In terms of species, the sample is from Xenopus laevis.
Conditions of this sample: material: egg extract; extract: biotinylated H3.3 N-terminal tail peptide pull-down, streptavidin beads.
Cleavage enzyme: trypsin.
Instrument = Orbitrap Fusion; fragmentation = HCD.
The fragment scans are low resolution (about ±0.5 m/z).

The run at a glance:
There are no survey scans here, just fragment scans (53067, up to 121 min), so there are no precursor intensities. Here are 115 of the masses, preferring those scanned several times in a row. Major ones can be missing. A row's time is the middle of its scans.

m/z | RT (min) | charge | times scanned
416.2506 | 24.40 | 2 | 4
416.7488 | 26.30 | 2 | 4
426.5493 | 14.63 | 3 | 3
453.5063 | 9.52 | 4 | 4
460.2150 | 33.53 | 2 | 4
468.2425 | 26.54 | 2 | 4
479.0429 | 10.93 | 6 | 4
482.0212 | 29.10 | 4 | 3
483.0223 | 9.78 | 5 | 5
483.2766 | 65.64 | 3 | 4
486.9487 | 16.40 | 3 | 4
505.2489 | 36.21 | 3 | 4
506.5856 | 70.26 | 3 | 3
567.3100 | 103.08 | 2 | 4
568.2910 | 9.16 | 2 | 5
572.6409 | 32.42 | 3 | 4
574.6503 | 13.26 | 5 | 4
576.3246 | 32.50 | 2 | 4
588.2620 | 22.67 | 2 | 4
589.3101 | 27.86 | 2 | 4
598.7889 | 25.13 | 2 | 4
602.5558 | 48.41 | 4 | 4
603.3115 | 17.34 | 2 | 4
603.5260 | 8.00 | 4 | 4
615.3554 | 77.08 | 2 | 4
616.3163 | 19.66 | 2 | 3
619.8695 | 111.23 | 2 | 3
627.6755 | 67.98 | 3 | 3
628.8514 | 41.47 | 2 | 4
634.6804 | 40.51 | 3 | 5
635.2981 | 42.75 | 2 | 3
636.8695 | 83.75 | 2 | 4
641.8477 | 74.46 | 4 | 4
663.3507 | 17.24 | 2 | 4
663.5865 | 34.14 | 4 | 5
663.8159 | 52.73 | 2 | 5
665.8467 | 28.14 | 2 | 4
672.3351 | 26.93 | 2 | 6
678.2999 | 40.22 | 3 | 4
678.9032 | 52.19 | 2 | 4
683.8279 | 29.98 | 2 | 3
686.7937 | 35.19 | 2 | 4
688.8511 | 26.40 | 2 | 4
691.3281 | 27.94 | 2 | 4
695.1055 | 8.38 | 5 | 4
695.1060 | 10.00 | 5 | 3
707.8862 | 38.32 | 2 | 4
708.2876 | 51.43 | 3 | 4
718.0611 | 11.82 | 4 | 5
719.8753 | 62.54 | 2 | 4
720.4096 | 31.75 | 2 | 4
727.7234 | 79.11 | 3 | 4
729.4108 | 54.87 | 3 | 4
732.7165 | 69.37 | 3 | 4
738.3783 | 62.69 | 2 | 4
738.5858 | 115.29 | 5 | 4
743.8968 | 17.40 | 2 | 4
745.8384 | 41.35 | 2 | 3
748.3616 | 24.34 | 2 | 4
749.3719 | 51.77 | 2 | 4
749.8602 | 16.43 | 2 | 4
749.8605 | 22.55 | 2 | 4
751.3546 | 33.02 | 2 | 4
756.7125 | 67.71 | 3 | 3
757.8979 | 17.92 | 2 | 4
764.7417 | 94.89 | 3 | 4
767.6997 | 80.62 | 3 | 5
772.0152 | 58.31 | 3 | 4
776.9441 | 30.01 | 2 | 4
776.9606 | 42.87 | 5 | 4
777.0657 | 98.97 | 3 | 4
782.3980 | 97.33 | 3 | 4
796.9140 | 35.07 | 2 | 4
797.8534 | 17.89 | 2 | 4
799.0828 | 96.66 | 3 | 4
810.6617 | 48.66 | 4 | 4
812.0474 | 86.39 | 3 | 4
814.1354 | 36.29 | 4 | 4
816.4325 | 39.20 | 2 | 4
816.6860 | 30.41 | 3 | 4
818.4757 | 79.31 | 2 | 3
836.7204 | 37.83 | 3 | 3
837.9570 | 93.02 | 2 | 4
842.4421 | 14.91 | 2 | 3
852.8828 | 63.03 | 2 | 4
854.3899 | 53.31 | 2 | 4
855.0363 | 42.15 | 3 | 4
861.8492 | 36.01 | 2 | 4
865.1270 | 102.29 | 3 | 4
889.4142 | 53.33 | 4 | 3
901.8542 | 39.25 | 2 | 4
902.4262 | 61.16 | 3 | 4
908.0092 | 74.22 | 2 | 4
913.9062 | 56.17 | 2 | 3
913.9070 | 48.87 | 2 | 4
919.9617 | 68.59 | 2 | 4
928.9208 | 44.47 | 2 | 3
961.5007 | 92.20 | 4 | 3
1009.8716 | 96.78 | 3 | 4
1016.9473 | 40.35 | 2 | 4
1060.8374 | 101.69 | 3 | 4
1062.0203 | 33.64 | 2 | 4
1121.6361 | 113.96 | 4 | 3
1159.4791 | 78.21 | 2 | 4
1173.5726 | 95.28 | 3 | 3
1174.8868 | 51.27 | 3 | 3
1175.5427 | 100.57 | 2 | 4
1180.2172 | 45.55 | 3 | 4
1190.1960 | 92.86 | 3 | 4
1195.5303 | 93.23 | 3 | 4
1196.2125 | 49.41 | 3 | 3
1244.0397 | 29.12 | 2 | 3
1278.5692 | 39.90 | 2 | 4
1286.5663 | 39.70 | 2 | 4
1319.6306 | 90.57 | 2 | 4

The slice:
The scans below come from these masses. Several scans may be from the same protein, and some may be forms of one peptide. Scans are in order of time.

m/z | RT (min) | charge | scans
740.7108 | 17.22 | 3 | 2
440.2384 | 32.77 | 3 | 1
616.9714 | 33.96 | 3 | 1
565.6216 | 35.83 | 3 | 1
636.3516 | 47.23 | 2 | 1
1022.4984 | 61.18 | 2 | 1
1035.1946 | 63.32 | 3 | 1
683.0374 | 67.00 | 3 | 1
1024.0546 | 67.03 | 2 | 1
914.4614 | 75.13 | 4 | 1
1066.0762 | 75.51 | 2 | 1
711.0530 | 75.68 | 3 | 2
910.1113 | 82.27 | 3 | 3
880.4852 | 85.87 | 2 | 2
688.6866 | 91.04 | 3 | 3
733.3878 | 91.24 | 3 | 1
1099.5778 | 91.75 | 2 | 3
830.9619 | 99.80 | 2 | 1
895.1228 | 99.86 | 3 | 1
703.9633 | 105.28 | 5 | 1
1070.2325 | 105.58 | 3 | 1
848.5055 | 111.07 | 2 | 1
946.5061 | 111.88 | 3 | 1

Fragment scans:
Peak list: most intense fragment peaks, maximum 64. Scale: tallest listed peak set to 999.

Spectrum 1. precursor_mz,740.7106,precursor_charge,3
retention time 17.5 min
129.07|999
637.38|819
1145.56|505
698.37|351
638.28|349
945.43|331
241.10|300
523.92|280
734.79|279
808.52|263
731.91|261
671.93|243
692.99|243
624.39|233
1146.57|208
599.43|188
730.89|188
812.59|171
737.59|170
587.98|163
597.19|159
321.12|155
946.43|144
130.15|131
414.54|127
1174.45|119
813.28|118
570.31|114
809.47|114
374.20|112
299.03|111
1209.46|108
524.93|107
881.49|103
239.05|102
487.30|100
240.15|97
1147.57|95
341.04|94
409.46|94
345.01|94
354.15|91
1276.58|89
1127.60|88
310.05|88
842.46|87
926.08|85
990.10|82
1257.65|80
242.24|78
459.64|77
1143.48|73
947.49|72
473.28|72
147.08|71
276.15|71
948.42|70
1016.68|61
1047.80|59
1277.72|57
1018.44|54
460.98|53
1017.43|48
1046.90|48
Explained peaks:
147.08: y1 +K
374.20: y3 +AR
487.30: y4 +L
624.39: y5 +H
737.59: y6 +L
808.52: y7 +A
945.43: y8 +H
523.92: y9++ +T
1276.58: y11 +DD
730.89: y13++ +AL
812.59: y14++ +Y
692.99: y18+++
345.01: b4
597.19: b6 +DH
1174.45: b11
129.07: y1-H2O
813.28: b8-H2O
587.98: b11++ or y15+++
734.79: precursor-H2O+++
809.47: y7 isotope
946.43: y8 isotope
1277.72: y11 isotope
Candidate peptides: {"SGVTDHYALDDTHALHLARK": 0.99}
Protein: Methylcrotonoyl-CoA carboxylase beta chain, mitochondrial (mccc2.S, A2VD97)

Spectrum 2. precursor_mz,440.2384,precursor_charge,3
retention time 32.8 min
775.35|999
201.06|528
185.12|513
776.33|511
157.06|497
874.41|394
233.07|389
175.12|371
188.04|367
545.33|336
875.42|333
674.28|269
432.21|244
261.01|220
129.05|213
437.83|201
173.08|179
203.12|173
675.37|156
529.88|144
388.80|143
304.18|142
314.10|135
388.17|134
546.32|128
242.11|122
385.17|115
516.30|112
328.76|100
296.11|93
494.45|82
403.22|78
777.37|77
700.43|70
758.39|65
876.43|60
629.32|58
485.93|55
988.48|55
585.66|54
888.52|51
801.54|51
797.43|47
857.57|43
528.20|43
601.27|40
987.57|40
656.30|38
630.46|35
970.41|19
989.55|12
Explained peaks:
175.12: y1 +R
304.18: y2 +E
432.21: y3 +K
545.33: y4 +L
674.28: y5 +E
775.35: y6 +T
874.41: y7 +V
437.83: y7++
987.57: y8 +L
494.45: y8++
529.88: y9++ +A
261.01: b2 +ME
157.06: y1-H2O
528.20: y4-NH3
656.30: y5-H2O
328.76: y5-H2O++
758.39: y6-NH3
233.07: a2
314.10: b3-H2O or b6-H2O++
388.17: y6++ or b7++
546.32: y4 isotope
675.37: y5 isotope
776.33: y6 isotope
Candidate peptides: {"MEALVTELKER": 0.99}
Protein: Methylcrotonoyl-CoA carboxylase beta chain, mitochondrial (mccc2.S, A2VD97)

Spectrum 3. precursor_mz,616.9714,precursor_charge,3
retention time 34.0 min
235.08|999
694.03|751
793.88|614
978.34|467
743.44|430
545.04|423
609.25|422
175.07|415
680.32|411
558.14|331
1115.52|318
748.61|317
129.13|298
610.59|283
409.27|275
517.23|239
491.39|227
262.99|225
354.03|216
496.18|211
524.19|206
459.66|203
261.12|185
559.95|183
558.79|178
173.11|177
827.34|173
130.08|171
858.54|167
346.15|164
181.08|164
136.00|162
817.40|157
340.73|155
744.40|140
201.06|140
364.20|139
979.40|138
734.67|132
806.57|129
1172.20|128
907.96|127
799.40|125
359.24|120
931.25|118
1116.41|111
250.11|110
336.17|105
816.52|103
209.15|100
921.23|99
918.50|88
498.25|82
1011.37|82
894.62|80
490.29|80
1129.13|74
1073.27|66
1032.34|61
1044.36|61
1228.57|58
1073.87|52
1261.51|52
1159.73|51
Explained peaks:
175.07: y1 +R
359.24: y3 +LA
496.18: y4 +H
609.25: y5 +L
680.32: y6 +A
340.73: y6++
817.40: y7 +H
918.50: y8 +T
459.66: y8++
1261.51: y11 +LDD
748.61: y13++ +YA
545.04: y14+++ +H
354.03: b3 +TDH
931.25: b8
1032.34: b9 +T
799.40: y7-H2O
517.23: y9++ or b4
136.00: immonium Y
Candidate peptides: {"TDHYALDDTHALHLAR": 0.99}
Protein: Methylcrotonoyl-CoA carboxylase beta chain, mitochondrial (mccc2.S, A2VD97)

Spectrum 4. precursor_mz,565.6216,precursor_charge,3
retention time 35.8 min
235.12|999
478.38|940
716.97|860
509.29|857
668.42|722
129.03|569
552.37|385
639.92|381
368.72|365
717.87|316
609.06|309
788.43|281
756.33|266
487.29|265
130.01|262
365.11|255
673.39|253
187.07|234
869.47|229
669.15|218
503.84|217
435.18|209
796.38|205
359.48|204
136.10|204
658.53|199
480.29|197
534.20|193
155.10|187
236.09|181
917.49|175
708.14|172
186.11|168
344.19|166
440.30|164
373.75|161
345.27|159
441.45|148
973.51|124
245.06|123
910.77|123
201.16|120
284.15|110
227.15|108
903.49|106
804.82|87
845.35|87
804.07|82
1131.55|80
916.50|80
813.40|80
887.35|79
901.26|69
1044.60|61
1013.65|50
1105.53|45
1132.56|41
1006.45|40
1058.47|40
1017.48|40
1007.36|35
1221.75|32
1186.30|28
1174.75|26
Explained peaks:
673.39: y6
788.43: y7 +D
916.50: y8 +K
973.51: y9 +G
1044.60: y10 +A
1131.55: y11 +S
639.92: y12++ +F
668.42: y13++ +G
716.97: y14++ +P
129.03: y1-H2O
245.06: b2-H2O
235.12: a2
478.38: y14+++ or y9-H2O++
487.29: y4 or y9++
1132.56: y11 isotope
Candidate peptides: {"DFPGFSAGKDADAIRK": 0.99}
Protein: Annexin (anxa3.L, Q6GQ58)

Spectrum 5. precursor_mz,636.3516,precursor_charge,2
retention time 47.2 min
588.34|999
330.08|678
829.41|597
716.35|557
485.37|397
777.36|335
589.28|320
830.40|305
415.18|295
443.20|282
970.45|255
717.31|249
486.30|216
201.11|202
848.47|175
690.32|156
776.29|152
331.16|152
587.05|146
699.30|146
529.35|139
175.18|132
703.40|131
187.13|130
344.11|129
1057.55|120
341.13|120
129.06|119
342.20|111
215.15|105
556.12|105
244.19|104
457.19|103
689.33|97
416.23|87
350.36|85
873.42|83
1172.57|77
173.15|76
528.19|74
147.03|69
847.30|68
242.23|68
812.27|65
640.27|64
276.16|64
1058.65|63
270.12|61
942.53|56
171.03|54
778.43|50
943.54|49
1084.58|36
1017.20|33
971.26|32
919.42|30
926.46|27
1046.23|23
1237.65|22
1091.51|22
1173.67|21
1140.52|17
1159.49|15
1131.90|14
Explained peaks: no assignments
Candidate peptides: no reliable match

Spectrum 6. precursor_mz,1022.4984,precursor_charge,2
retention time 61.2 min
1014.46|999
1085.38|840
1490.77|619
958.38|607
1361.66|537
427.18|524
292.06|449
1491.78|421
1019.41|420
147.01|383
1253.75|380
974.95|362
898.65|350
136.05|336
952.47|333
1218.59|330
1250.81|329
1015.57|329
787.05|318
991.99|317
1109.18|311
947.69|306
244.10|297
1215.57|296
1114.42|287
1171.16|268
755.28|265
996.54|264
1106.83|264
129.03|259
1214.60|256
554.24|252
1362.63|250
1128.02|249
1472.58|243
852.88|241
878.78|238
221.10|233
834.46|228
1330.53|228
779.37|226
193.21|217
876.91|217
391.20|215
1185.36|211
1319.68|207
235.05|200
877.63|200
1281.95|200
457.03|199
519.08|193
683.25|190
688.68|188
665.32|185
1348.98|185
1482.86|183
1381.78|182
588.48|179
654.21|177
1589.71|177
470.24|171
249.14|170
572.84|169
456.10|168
Explained peaks:
147.01: y1 +K
588.48: y5
1014.46: y9
1085.38: y10 +A
1214.60: y11 +E
1361.66: y12 +F
1490.77: y13 +E
1589.71: y14 +V
876.91: y15++ +Y
221.10: b2 +GY
292.06: b3 +A
554.24: b5 +YV
683.25: b6 +E
129.03: y1-H2O
996.54: y9-H2O
1472.58: y13-H2O
665.32: b6-H2O
427.18: a4
136.05: immonium Y
1015.57: y9 isotope
1362.63: y12 isotope
1491.78: y13 isotope
Candidate peptides: {"GYAYVEFEAPEEAEKALK": 0.99}
Protein: RNA-binding protein with serine-rich domain 1-A (rnps1-a, Q5XG24) (or a close relative)

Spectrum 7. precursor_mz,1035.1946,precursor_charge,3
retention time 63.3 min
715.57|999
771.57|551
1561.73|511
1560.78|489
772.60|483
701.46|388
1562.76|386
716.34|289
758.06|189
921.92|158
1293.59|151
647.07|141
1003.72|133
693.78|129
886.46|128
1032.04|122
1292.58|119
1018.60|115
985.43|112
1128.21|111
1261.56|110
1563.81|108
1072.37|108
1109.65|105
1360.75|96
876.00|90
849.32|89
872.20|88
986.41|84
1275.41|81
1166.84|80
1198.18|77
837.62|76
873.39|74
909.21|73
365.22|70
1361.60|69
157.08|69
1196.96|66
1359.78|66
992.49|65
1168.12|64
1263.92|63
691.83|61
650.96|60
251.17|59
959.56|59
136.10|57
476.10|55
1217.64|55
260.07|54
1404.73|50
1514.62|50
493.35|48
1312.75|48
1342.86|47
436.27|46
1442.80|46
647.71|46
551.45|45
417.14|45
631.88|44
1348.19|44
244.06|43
Explained peaks:
771.57: y8
886.46: y9 +D
985.43: y10 +V
493.35: y10++
1261.56: y12 +YL
1360.75: y13 +V
1560.78: y15 +PC
837.62: y16++ +L
1128.21: y21++
251.17: b2 +HL
849.32: b7
1293.59: b11
715.57: b12++ +H
872.20: b15++ +LPC
921.92: b16++ +V
1003.72: b17++ +Y
1109.65: b19++ +LV
157.08: y1-H2O
136.10: immonium Y
986.41: y10 isotope
1361.60: y13 isotope
1561.73: y15 isotope
Candidate peptides: {"HLRAQ[Deamidated]EIAMQNHLPCVYLVDSGGANLPR": 0.45, "HLRAQEIAMQN[Deamidated]HLPCVYLVDSGGANLPR": 0.25, "HLRAQEIAMQ[Deamidated]NHLPCVYLVDSGGANLPR": 0.15, "none of these": 0.15}
The peaks do not settle the modification site.
Protein: Methylcrotonoyl-CoA carboxylase beta chain, mitochondrial (mccc2.S, A2VD97)

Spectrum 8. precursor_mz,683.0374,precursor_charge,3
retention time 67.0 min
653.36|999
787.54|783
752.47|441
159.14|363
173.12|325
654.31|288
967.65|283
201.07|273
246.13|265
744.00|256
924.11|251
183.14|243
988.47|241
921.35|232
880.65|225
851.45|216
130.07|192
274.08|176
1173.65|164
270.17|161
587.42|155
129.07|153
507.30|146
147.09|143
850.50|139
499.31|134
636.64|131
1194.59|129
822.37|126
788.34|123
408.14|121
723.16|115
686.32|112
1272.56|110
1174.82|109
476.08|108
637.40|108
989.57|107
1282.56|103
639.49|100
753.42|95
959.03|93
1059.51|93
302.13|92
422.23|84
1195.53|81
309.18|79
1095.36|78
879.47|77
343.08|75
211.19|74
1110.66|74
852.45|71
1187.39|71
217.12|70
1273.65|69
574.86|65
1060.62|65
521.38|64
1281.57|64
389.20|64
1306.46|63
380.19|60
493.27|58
Explained peaks:
147.09: y1 +K
246.13: y2 +V
499.31: y5 +PGV
653.36: y7 +PG
752.47: y8 +V
851.45: y9 +V
1173.65: y12 +NAH
587.42: y12++
1272.56: y13 +V
636.64: y13++
686.32: y14++ +V
744.00: y15++ +D
787.54: y16++ +S
880.65: y17++ +W
924.11: y18++ +S
967.65: y19++ +S
201.07: b2 +IS
129.07: y1-H2O
130.07: y1-NH3
183.14: b2-H2O
173.12: a2
639.49: b12-H2O++ or y19-H2O+++
988.47: b9 or y10
1059.51: b10 or y11
159.14: immonium W
654.31: y7 isotope
753.42: y8 isotope
852.45: y9 isotope
1174.82: y12 isotope
1273.65: y13 isotope
Candidate peptides: {"ISSWSDVVNAHVVPGPGVVK": 0.99}
Protein: Uridine 5'-monophosphate synthase (umps.L, Q640C3)

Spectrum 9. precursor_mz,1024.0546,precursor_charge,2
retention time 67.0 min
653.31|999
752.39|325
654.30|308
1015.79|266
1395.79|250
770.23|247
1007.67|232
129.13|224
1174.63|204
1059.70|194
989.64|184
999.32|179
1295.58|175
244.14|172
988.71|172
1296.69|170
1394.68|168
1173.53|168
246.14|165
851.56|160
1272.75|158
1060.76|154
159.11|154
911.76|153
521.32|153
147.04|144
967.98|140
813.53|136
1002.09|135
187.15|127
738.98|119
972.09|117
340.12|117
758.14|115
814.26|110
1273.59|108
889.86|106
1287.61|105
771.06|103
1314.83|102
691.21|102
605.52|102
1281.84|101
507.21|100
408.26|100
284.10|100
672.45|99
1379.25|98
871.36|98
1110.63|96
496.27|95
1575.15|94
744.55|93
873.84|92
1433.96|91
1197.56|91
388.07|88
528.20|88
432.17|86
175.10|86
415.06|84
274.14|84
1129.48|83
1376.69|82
Same neutral mass as scan 8, at another charge and at about the same time. Recurring here: scan 8's y1, y2, y7, y8, y9, y12 and y13.
Explained peaks:
147.04: y1 +K
246.14: y2 +V
653.31: y7
752.39: y8 +V
851.56: y9 +V
1059.70: y11 +AH
1173.53: y12 +N
1272.75: y13 +V
1295.58: b12
1394.68: b13 +V
129.13: y1-H2O
1376.69: b13-H2O
988.71: y10 or b9
159.11: immonium W
654.30: y7 isotope
1060.76: y11 isotope
1273.59: y13 isotope
1296.69: b12 isotope
Candidate peptides: {"ISSWSDVVNAHVVPGPGVVK": 0.99}
Protein: Uridine 5'-monophosphate synthase (umps.L, Q640C3)

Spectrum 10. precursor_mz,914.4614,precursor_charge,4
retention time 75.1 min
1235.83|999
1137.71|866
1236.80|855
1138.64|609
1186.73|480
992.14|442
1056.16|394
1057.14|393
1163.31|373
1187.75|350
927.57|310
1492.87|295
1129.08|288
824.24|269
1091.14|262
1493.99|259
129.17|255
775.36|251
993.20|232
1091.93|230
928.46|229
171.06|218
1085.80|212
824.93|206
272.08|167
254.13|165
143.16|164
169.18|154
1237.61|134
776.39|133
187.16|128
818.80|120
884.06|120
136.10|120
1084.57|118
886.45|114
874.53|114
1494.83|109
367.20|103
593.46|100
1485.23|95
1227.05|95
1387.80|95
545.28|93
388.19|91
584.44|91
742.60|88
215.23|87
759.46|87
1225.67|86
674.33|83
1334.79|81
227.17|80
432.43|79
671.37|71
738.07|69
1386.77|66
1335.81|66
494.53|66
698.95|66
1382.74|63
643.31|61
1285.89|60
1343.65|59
Against scan 2, the neutral mass is about 2336.12 Da heavier. Recurring here: scan 2's y3, y4, y5, y6, y7 and y8++.
Explained peaks:
432.43: y3 +KER
545.28: y4 +L
674.33: y5 +E
775.36: y6 +T
388.19: y6++
874.53: y7 +V
494.53: y8++ +L
738.07: y12++
927.57: y15++ +SYE
992.14: y16++ +E
1056.16: y17++ +Q
1137.71: y18++ +Y
1186.73: y19++ +V
1235.83: y20++ +P
824.24: y20+++
1285.89: y21++ +T
1343.65: y22++ +N
1386.77: y23++ +S
1492.87: y25++ +PD
171.06: b2 +VA
272.08: b3 +T
671.37: b7
1084.57: b11
593.46: b12++ +T
1334.79: b24++
254.13: b3-H2O
367.20: b4-H2O
1225.67: b22-H2O++
143.16: a2
643.31: a7
1091.14: b20++ or y28+++
136.10: immonium Y
776.39: y6 isotope
Candidate peptides: {"VATIGTKPDSNTPVYQESYERMEALVTELKER": 0.99}
Protein: Methylcrotonoyl-CoA carboxylase beta chain, mitochondrial (mccc2.S, A2VD97)

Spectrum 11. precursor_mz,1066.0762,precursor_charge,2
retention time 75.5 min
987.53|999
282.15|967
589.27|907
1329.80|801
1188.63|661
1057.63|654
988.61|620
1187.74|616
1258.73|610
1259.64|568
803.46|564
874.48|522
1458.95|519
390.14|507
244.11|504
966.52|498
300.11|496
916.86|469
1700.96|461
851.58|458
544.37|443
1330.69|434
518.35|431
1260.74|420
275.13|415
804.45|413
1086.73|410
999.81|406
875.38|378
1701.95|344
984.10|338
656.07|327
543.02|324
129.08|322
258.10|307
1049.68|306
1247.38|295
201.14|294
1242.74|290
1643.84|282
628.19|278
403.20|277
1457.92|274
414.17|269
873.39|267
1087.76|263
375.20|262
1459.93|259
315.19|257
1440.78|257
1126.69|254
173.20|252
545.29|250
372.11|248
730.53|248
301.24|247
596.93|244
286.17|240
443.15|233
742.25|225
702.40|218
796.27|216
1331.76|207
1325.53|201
Explained peaks:
275.13: y2 +QK
390.14: y3 +D
518.35: y4 +K
589.27: y5 +A
702.40: y6 +I
803.46: y7 +T
874.48: y8 +A
987.53: y9 +L
1086.73: y10 +V
1187.74: y11 +T
1258.73: y12 +A
1329.80: y13 +A
1457.92: y14 +Q
1643.84: y16 +GE
1700.96: y17 +G
966.52: y19++ +VM
201.14: b2 +IS
300.11: b3 +V
545.29: b6 +MGG
873.39: b9 +EQA
129.08: y1-H2O
372.11: y3-H2O
1440.78: y14-NH3
282.15: b3-H2O
414.17: b4-NH3
1126.69: b12-H2O
173.20: a2
403.20: a4
875.38: y8 isotope
988.61: y9 isotope
1087.76: y10 isotope
1259.64: y12 isotope
1330.69: y13 isotope
1701.95: y17 isotope
Candidate peptides: {"ISVMGGEQAATVLATIAKDQK": 0.99}
Protein: Methylcrotonoyl-CoA carboxylase beta chain, mitochondrial (mccc2.S, A2VD97)

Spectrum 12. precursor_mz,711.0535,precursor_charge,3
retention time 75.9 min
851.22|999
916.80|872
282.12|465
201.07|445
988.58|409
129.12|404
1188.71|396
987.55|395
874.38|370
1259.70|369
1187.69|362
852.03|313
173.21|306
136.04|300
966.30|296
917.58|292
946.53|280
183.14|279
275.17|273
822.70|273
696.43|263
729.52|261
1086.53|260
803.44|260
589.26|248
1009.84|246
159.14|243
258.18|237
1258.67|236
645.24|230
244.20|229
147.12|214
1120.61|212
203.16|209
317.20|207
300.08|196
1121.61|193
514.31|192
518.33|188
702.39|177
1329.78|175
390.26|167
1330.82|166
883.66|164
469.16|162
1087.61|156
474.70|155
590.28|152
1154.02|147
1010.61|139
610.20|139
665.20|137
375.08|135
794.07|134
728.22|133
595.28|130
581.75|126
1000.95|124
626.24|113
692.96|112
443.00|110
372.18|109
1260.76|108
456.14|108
Same neutral mass as scan 11, at another charge and at about the same time. Shared peaks include scan 11's y7, y8, y9, y10, y11, y12, y13 and y19++.
Explained peaks:
147.12: y1 +K
275.17: y2 +Q
390.26: y3 +D
518.33: y4 +K
589.26: y5 +A
702.39: y6 +I
803.44: y7 +T
874.38: y8 +A
987.55: y9 +L
1086.53: y10 +V
1187.69: y11 +T
1258.67: y12 +A
1329.78: y13 +A
729.52: y14++ +Q
794.07: y15++ +E
822.70: y16++ +G
851.22: y17++ +G
916.80: y18++ +M
966.30: y19++ +V
1009.84: y20++ +S
201.07: b2 +IS
300.08: b3 +V
129.12: y1-H2O
372.18: y3-H2O
183.14: b2-H2O
282.12: b3-H2O
514.31: b11-H2O++
173.21: a2
665.20: b14++ or y13++
1087.61: y10 isotope
1330.82: y13 isotope
Candidate peptides: {"ISVMGGEQAATVLATIAKDQK": 0.99}
Protein: Methylcrotonoyl-CoA carboxylase beta chain, mitochondrial (mccc2.S, A2VD97)

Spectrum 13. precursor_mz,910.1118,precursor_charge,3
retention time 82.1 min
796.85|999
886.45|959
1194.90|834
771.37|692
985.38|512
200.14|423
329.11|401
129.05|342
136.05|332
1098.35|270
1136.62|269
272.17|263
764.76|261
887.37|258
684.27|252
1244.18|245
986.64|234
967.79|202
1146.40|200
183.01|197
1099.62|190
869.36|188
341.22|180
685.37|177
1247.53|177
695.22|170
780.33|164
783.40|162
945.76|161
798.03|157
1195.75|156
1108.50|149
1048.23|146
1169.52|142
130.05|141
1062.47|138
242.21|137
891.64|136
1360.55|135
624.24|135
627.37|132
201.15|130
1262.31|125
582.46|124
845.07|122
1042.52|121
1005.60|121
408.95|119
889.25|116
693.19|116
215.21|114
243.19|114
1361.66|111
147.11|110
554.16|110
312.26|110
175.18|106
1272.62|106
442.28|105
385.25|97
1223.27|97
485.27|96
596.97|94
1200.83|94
Explained peaks:
175.18: y1 +R
272.17: y2 +P
385.25: y3 +L
627.37: y6 +GAN
684.27: y7 +G
771.37: y8 +S
985.38: y10 +VD
1098.35: y11 +L
1360.55: y13 +VY
796.85: y15++ +PC[Dioxidation]
1200.83: y22++
200.14: b2 +AQ
329.11: b3 +E
442.28: b4 +I
1136.62: b10
183.01: b2-NH3
485.27: a5
869.36: b8-NH3 or y9-NH3
886.45: y9 or b8
1108.50: y20++ or a10
136.05: immonium Y
1361.66: y13 isotope
Candidate peptides: {"AQEIAMQNHLPC[Dioxidation]VYLVDSGGANLPR": 0.85, "none of these": 0.15}
Protein: Methylcrotonoyl-CoA carboxylase beta chain, mitochondrial (mccc2.S, A2VD97)

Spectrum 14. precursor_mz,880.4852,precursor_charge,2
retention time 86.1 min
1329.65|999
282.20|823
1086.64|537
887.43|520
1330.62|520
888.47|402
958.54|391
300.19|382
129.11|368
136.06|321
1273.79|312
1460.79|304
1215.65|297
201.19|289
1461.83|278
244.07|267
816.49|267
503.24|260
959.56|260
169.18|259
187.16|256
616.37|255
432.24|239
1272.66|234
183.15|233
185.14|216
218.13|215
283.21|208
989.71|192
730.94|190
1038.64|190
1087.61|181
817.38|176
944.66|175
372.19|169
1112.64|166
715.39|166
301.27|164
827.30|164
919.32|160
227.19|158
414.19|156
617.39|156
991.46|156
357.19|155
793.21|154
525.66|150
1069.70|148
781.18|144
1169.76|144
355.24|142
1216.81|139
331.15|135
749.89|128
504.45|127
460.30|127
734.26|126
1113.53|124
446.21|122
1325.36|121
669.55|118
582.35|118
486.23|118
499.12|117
Compared with scan 11, the neutral mass is about 371.18 Da lighter. Shared peaks include that scan's b2 and b3. Shifted by that mass: that scan's y5 to 218.13 (y2 here), y6 to 331.15 (y3 here), y7 to 432.24 (y4 here), y8 to 503.24 (y5 here), y9 to 616.37 (y6 here).
Explained peaks:
218.13: y2 +AK
331.15: y3 +I
432.24: y4 +T
503.24: y5 +A
616.37: y6 +L
715.39: y7 +V
816.49: y8 +T
887.43: y9 +A
958.54: y10 +A
1086.64: y11 +Q
1215.65: y12 +E
1272.66: y13 +G
1329.65: y14 +G
1460.79: y15 +M
730.94: y15++
201.19: b2 +IS
300.19: b3 +V
129.11: y1-H2O
486.23: y5-NH3
183.15: b2-H2O
282.20: b3-H2O
460.30: a5
414.19: y4-H2O or b4-NH3
817.38: y8 isotope
959.56: y10 isotope
1087.61: y11 isotope
1216.81: y12 isotope
1330.62: y14 isotope
1461.83: y15 isotope
Candidate peptides: {"ISVMGGEQAATVLATIAK": 0.99}
Protein: Methylcrotonoyl-CoA carboxylase beta chain, mitochondrial (mccc2.S, A2VD97)

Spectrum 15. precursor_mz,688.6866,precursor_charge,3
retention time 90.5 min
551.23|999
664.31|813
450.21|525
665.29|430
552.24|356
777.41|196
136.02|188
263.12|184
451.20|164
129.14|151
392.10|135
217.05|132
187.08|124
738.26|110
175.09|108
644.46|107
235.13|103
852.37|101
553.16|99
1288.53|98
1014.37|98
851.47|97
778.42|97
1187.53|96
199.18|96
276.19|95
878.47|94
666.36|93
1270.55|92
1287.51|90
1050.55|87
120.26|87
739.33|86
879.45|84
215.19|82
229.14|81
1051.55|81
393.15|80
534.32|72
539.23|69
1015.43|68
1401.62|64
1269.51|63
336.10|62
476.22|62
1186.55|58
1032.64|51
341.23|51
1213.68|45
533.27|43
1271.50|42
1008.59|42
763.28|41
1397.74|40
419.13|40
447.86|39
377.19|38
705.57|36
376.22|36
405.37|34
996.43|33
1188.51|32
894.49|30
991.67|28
Explained peaks:
175.09: y1 +R
450.21: y4 +GFA
551.23: y5 +T
276.19: y5++
664.31: y6 +I
777.41: y7 +L
878.47: y8 +T
1050.55: y10 +GD
1213.68: y11 +Y
1397.74: y13 +AL
763.28: y14++ +K
263.12: b2 +FD
392.10: b3 +E
539.23: b4 +F
738.26: b6 +KA
851.47: b7 +L
1014.37: b8 +Y
1186.55: b10 +GD
1287.51: b11 +T
644.46: b11++
229.14: y2-NH3
376.22: y3-NH3
533.27: y5-H2O
534.32: y5-NH3
996.43: b8-H2O
1269.51: b11-H2O
1270.55: b11-NH3
235.13: a2
136.02: immonium Y
451.20: y4 isotope
552.24: y5 isotope
665.29: y6 isotope
778.42: y7 isotope
1015.43: b8 isotope
1271.50: b11-NH3 isotope
Candidate peptides: {"FDEFKALYGDTLITGFAR": 0.99}
Protein: Methylcrotonoyl-CoA carboxylase beta chain, mitochondrial (mccc2.S, A2VD97)

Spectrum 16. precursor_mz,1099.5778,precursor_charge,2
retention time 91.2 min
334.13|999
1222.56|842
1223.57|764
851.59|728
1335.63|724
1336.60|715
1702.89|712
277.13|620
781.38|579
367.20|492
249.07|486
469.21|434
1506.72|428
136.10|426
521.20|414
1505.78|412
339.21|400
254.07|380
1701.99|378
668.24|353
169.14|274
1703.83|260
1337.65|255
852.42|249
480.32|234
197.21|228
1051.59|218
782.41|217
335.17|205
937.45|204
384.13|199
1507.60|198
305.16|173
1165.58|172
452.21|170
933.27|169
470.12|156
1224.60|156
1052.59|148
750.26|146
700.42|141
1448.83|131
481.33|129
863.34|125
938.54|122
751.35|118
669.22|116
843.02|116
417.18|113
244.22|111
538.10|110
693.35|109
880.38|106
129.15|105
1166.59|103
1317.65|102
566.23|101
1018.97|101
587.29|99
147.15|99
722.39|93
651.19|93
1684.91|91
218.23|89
Explained peaks:
147.15: y1 +K
218.23: y2 +A
305.16: y3 +S
521.20: y5 +SE
668.24: y6 +F
781.38: y7 +L
880.38: y8 +V
937.45: y9 +G
1051.59: y10 +N
1165.58: y11 +N
1222.56: y12 +G
1335.63: y13 +I
1448.83: y14 +I
1505.78: y15 +G
1701.99: y17 +PV
851.59: y17++
933.27: y18++ +Y
277.13: b2 +IY
334.13: b3 +G
693.35: b6 +YPV
750.26: b7 +G
863.34: b8 +I
129.15: y1-H2O
417.18: y4-NH3
651.19: y6-NH3
1317.65: y13-H2O
1684.91: y17-NH3
249.07: a2
469.21: a4
566.23: a5
722.39: a7
136.10: immonium Y
669.22: y6 isotope
782.41: y7 isotope
938.54: y9 isotope
1052.59: y10 isotope
1166.59: y11 isotope
1223.57: y12 isotope
1336.60: y13 isotope
1506.72: y15 isotope
Candidate peptides: {"IYGYPVGIIGNNGVLFSESAK": 0.99}
Protein: a variant or close relative of Methylcrotonoyl-CoA carboxylase beta chain, mitochondrial (mccc2.S, A2VD97)

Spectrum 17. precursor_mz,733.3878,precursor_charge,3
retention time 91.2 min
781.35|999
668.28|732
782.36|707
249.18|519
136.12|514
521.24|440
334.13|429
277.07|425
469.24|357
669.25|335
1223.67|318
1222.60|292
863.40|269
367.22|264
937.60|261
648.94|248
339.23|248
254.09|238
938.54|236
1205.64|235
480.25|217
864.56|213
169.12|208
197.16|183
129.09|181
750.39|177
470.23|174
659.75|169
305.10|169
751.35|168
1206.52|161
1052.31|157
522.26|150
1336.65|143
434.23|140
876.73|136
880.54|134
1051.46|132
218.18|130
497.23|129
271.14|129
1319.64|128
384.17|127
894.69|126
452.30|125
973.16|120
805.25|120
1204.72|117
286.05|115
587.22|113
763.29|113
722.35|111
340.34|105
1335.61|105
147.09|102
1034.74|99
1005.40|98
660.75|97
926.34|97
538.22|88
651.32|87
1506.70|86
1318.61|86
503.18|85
Same neutral mass as scan 16, in a different charge state and at about the same time. Recurring here: scan 16's y5, y6, y7, y8, y9, y10, y12 and y13.
Explained peaks:
147.09: y1 +K
218.18: y2 +A
305.10: y3 +S
434.23: y4 +E
521.24: y5 +S
668.28: y6 +F
781.35: y7 +L
880.54: y8 +V
937.60: y9 +G
1051.46: y10 +N
1222.60: y12 +GN
1335.61: y13 +I
277.07: b2 +IY
334.13: b3 +G
497.23: b4 +Y
750.39: b7 +PVG
863.40: b8 +I
1318.61: b13
129.09: y1-H2O
503.18: y5-H2O
763.29: y7-H2O
249.18: a2
722.35: a7
469.24: y9++ or a4
136.12: immonium Y
522.26: y5 isotope
669.25: y6 isotope
Candidate peptides: {"IYGYPVGIIGNNGVLFSESAK": 0.99}
Protein: a variant or close relative of Methylcrotonoyl-CoA carboxylase beta chain, mitochondrial (mccc2.S, A2VD97)

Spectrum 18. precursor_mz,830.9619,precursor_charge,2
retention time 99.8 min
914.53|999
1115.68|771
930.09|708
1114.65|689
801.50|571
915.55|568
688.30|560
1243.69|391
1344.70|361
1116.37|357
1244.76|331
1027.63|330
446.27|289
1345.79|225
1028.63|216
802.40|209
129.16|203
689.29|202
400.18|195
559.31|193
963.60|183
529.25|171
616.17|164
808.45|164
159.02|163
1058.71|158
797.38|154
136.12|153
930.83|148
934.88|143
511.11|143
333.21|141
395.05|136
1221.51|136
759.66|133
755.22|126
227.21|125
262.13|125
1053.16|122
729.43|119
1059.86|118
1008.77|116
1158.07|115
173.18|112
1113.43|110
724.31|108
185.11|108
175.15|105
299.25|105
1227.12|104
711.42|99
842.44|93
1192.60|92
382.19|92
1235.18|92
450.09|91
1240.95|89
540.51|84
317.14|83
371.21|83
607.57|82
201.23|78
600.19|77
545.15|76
Explained peaks:
175.15: y1 +R
262.13: y2 +S
333.21: y3 +A
446.27: y4 +L
559.31: y5 +I
688.30: y6 +E
801.50: y7 +I
914.53: y8 +L
1027.63: y9 +I
1114.65: y10 +S
1243.69: y11 +E
1344.70: y12 +T
159.02: b2 +GT
317.14: b4 +GT
400.18: b5-H2O
529.25: b6-H2O
616.17: b7-H2O
842.44: b9-H2O
689.29: y6 isotope
802.40: y7 isotope
915.55: y8 isotope
1028.63: y9 isotope
1244.76: y11 isotope
1345.79: y12 isotope
Candidate peptides: {"GTGTTESILIEILASR": 0.99}
Protein: Annexin (anxa3.L, Q6GQ58)

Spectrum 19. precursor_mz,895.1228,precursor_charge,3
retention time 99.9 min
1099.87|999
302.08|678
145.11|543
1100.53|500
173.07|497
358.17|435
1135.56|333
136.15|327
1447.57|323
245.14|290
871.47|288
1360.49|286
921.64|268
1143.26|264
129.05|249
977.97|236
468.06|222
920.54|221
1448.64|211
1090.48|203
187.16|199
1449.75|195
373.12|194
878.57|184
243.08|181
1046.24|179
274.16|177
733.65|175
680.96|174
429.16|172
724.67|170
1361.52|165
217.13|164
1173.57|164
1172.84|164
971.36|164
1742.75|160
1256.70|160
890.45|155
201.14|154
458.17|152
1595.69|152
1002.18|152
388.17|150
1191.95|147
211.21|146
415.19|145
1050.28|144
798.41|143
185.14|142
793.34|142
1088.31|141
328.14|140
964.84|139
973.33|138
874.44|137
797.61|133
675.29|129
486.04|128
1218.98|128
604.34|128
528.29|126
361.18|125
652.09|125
Explained peaks:
388.17: y3 +LQK
675.29: y6 +SEA
1360.49: y12
680.96: y12++
1447.57: y13 +S
724.67: y13++
871.47: y15++ +FF
977.97: y17++ +IV
652.09: y17+++
1099.87: y19++ +PF
733.65: y19+++
1135.56: y20++ +A
1191.95: y21++ +L
173.07: b2 +TA
302.08: b3 +E
415.19: b4 +L
486.04: b5 +A
129.05: y1-H2O
1090.48: y19-H2O++
468.06: b5-H2O
145.11: a2
274.16: a3
458.17: a5
1361.52: y12 isotope
1448.64: y13 isotope
Candidate peptides: {"TAELAPFIVFFSPTDKDESEALQK": 0.99}
Protein: 55 kDa erythrocyte membrane protein (XELAEV_18022353mg, A0A974HN48)

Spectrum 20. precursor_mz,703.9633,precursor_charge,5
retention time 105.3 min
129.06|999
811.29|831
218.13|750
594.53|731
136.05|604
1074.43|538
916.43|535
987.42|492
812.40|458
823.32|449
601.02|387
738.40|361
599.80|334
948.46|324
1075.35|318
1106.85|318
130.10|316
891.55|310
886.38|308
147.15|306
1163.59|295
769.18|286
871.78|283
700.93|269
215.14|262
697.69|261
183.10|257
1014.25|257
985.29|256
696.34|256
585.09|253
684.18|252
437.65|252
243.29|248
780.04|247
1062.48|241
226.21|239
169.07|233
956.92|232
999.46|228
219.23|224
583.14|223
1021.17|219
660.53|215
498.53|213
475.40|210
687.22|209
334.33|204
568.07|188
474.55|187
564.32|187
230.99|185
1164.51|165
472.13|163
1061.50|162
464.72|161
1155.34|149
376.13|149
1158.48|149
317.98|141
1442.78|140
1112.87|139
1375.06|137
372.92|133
Explained peaks:
147.15: y1 +K
218.13: y2 +A
811.29: y7
948.46: y8 +H
1061.50: y9 +L
243.29: b2 +EL
564.32: b10++
956.92: b17++
129.06: y1-H2O
583.14: b5-H2O
215.14: a2
696.34: b6-H2O or y6-H2O
136.05: immonium Y
812.40: y7 isotope
Candidate peptides: {"ELKDDLKGDLSGNFEHIMVSLILHPAYFDAK": 0.90}
Protein: Annexin (anxa3.L, Q6GQ58)

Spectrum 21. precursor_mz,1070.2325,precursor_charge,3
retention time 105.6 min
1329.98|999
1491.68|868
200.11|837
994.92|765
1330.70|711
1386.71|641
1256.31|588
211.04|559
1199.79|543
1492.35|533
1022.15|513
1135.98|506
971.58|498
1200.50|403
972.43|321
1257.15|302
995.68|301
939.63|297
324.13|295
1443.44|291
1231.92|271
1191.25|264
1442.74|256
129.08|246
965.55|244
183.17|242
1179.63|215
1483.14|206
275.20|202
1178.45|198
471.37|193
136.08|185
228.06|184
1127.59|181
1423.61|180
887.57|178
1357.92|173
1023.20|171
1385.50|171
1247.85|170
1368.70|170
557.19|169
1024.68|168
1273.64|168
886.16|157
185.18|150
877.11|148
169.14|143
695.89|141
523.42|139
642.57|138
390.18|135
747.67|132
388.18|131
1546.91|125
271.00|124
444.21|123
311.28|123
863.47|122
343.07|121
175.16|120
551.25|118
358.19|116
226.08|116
Explained peaks:
275.20: y3 +GAK
390.18: y4 +D
887.57: y10
444.21: y10++
1179.63: y12 +YE
971.58: y19++
1022.15: y20++ +T
1135.98: y22++ +NI
1199.79: y23++ +Q
1256.31: y24++ +L
1329.98: y25++ +F
1386.71: y26++ +I
1442.74: y27++ +L
1491.68: y28++ +P
994.92: y28+++
228.06: b2 +NI
551.25: b5 +PLI
939.63: b8 +FLQ
129.08: y1-H2O
523.42: a5
200.11: a2 or y2-H2O
136.08: immonium Y
Candidate peptides: {"NIPLIFLQNITGFMVGRDYEAGGIAKDGAK": 0.90}
Protein: Methylcrotonoyl-CoA carboxylase beta chain, mitochondrial (mccc2.S, A2VD97)

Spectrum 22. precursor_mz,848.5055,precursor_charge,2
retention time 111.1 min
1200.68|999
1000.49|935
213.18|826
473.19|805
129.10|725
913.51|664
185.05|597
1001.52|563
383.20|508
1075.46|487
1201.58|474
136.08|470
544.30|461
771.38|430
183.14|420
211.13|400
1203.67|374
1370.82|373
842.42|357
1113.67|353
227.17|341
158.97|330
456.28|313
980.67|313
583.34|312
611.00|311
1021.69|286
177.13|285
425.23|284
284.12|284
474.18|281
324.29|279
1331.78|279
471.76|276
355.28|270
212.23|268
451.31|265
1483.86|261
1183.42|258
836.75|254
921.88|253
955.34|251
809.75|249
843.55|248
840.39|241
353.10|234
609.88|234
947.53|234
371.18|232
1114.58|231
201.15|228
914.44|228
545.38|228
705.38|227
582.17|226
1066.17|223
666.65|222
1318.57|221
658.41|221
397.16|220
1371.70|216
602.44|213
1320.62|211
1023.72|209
Explained peaks:
473.19: y4
544.30: y5 +A
658.41: y6 +N
771.38: y7 +L
842.42: y8 +A
913.51: y9 +A
1000.49: y10 +S
1113.67: y11 +L
1200.68: y12 +S
1370.82: y14 +GL
1483.86: y15 +L
213.18: b2 +LV
383.20: b4 +LG
583.34: b6 +LS
129.10: y1-H2O
185.05: a2
355.28: a4
474.18: y4 isotope
843.55: y8 isotope
914.44: y9 isotope
1001.52: y10 isotope
1114.58: y11 isotope
1201.58: y12 isotope
1371.70: y14 isotope
Candidate peptides: {"LVLGLSLSAALNAPTQK": 0.99}
Protein: Methylcrotonoyl-CoA carboxylase beta chain, mitochondrial (mccc2.S, A2VD97)

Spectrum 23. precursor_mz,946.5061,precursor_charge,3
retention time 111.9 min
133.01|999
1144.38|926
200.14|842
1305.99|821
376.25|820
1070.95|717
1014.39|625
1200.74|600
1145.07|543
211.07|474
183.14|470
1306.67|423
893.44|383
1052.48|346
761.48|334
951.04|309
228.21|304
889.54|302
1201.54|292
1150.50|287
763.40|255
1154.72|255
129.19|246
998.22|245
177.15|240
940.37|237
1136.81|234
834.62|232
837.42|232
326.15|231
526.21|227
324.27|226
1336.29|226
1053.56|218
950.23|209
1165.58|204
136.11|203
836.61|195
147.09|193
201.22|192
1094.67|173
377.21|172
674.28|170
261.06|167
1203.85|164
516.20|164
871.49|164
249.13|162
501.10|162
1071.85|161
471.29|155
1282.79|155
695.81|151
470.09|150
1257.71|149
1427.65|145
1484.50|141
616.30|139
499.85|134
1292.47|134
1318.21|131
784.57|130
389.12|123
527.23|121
Against scan 21, the neutral mass is about 371.18 Da lighter. Recurring here: scan 21's b2. Shifted by that mass, divided by the ion's charge: that scan's y10 to 516.20 (y6 here), y20++ to 836.61 (y16++ here), y22++ to 950.23 (y18++ here), y23++ to 1014.39 (y19++ here), y24++ to 1070.95 (y20++ here).
Explained peaks:
147.09: y1 +K
516.20: y6
1136.81: y11
836.61: y16++
893.44: y17++ +I
950.23: y18++ +N
1014.39: y19++ +Q
1070.95: y20++ +L
1144.38: y21++ +F
763.40: y21+++
1200.74: y22++ +I
1305.99: y24++ +PL
228.21: b2 +NI
129.19: y1-H2O
211.07: b2-NH3
1306.67: b12-H2O
200.14: a2 or y2-H2O
136.11: immonium Y
Candidate peptides: {"NIPLIFLQNITGFMVGRDYEAGGIAK": 0.90}
Protein: Methylcrotonoyl-CoA carboxylase beta chain, mitochondrial (mccc2.S, A2VD97)

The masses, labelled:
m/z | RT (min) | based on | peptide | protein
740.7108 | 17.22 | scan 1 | SGVTDHYALDDTHALHLARK | mccc2.S
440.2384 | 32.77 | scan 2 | MEALVTELKER | mccc2.S
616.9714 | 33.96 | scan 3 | TDHYALDDTHALHLAR | mccc2.S
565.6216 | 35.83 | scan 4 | DFPGFSAGKDADAIRK | anxa3.L
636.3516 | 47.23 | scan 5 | no label | -
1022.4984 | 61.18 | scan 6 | GYAYVEFEAPEEAEKALK | rnps1-a (or a close relative)
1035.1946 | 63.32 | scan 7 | HLRAQ[Deamidated]EIAMQNHLPCVYLVDSGGANLPR (site uncertain) | mccc2.S
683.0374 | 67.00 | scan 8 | ISSWSDVVNAHVVPGPGVVK | umps.L
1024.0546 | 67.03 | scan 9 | ISSWSDVVNAHVVPGPGVVK | umps.L
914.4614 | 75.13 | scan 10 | VATIGTKPDSNTPVYQESYERMEALVTELKER | mccc2.S
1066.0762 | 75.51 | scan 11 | ISVMGGEQAATVLATIAKDQK | mccc2.S
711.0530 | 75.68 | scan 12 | ISVMGGEQAATVLATIAKDQK | mccc2.S
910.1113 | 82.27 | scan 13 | AQEIAMQNHLPC[Dioxidation]VYLVDSGGANLPR | mccc2.S
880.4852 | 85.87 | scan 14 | ISVMGGEQAATVLATIAK | mccc2.S
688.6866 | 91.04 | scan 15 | FDEFKALYGDTLITGFAR | mccc2.S
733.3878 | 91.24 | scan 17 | IYGYPVGIIGNNGVLFSESAK | a variant or close relative of mccc2.S
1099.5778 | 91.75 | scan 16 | IYGYPVGIIGNNGVLFSESAK | a variant or close relative of mccc2.S
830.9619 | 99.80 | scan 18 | GTGTTESILIEILASR | anxa3.L
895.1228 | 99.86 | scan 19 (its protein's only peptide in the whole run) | TAELAPFIVFFSPTDKDESEALQK | 55 kDa erythrocyte membrane protein (A0A974HN48) (rests on one peptide)
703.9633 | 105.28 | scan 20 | ELKDDLKGDLSGNFEHIMVSLILHPAYFDAK | anxa3.L
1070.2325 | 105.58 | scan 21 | NIPLIFLQNITGFMVGRDYEAGGIAKDGAK | mccc2.S
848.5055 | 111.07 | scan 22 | LVLGLSLSAALNAPTQK | mccc2.S
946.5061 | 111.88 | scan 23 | NIPLIFLQNITGFMVGRDYEAGGIAK | mccc2.S

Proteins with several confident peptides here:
- Scans 1, 2, 3, 7, 10, 11, 12, 13, 14, 15, 16, 17, 21, 22 and 23: 13 peptides of Methylcrotonoyl-CoA carboxylase beta chain, mitochondrial (mccc2.S, A2VD97) or of its close relatives.
- Scans 4, 18 and 20: 3 peptides of Annexin (anxa3.L, Q6GQ58). These scans cover residues 14-29, 67-97 and 105-120 of its 323 residues.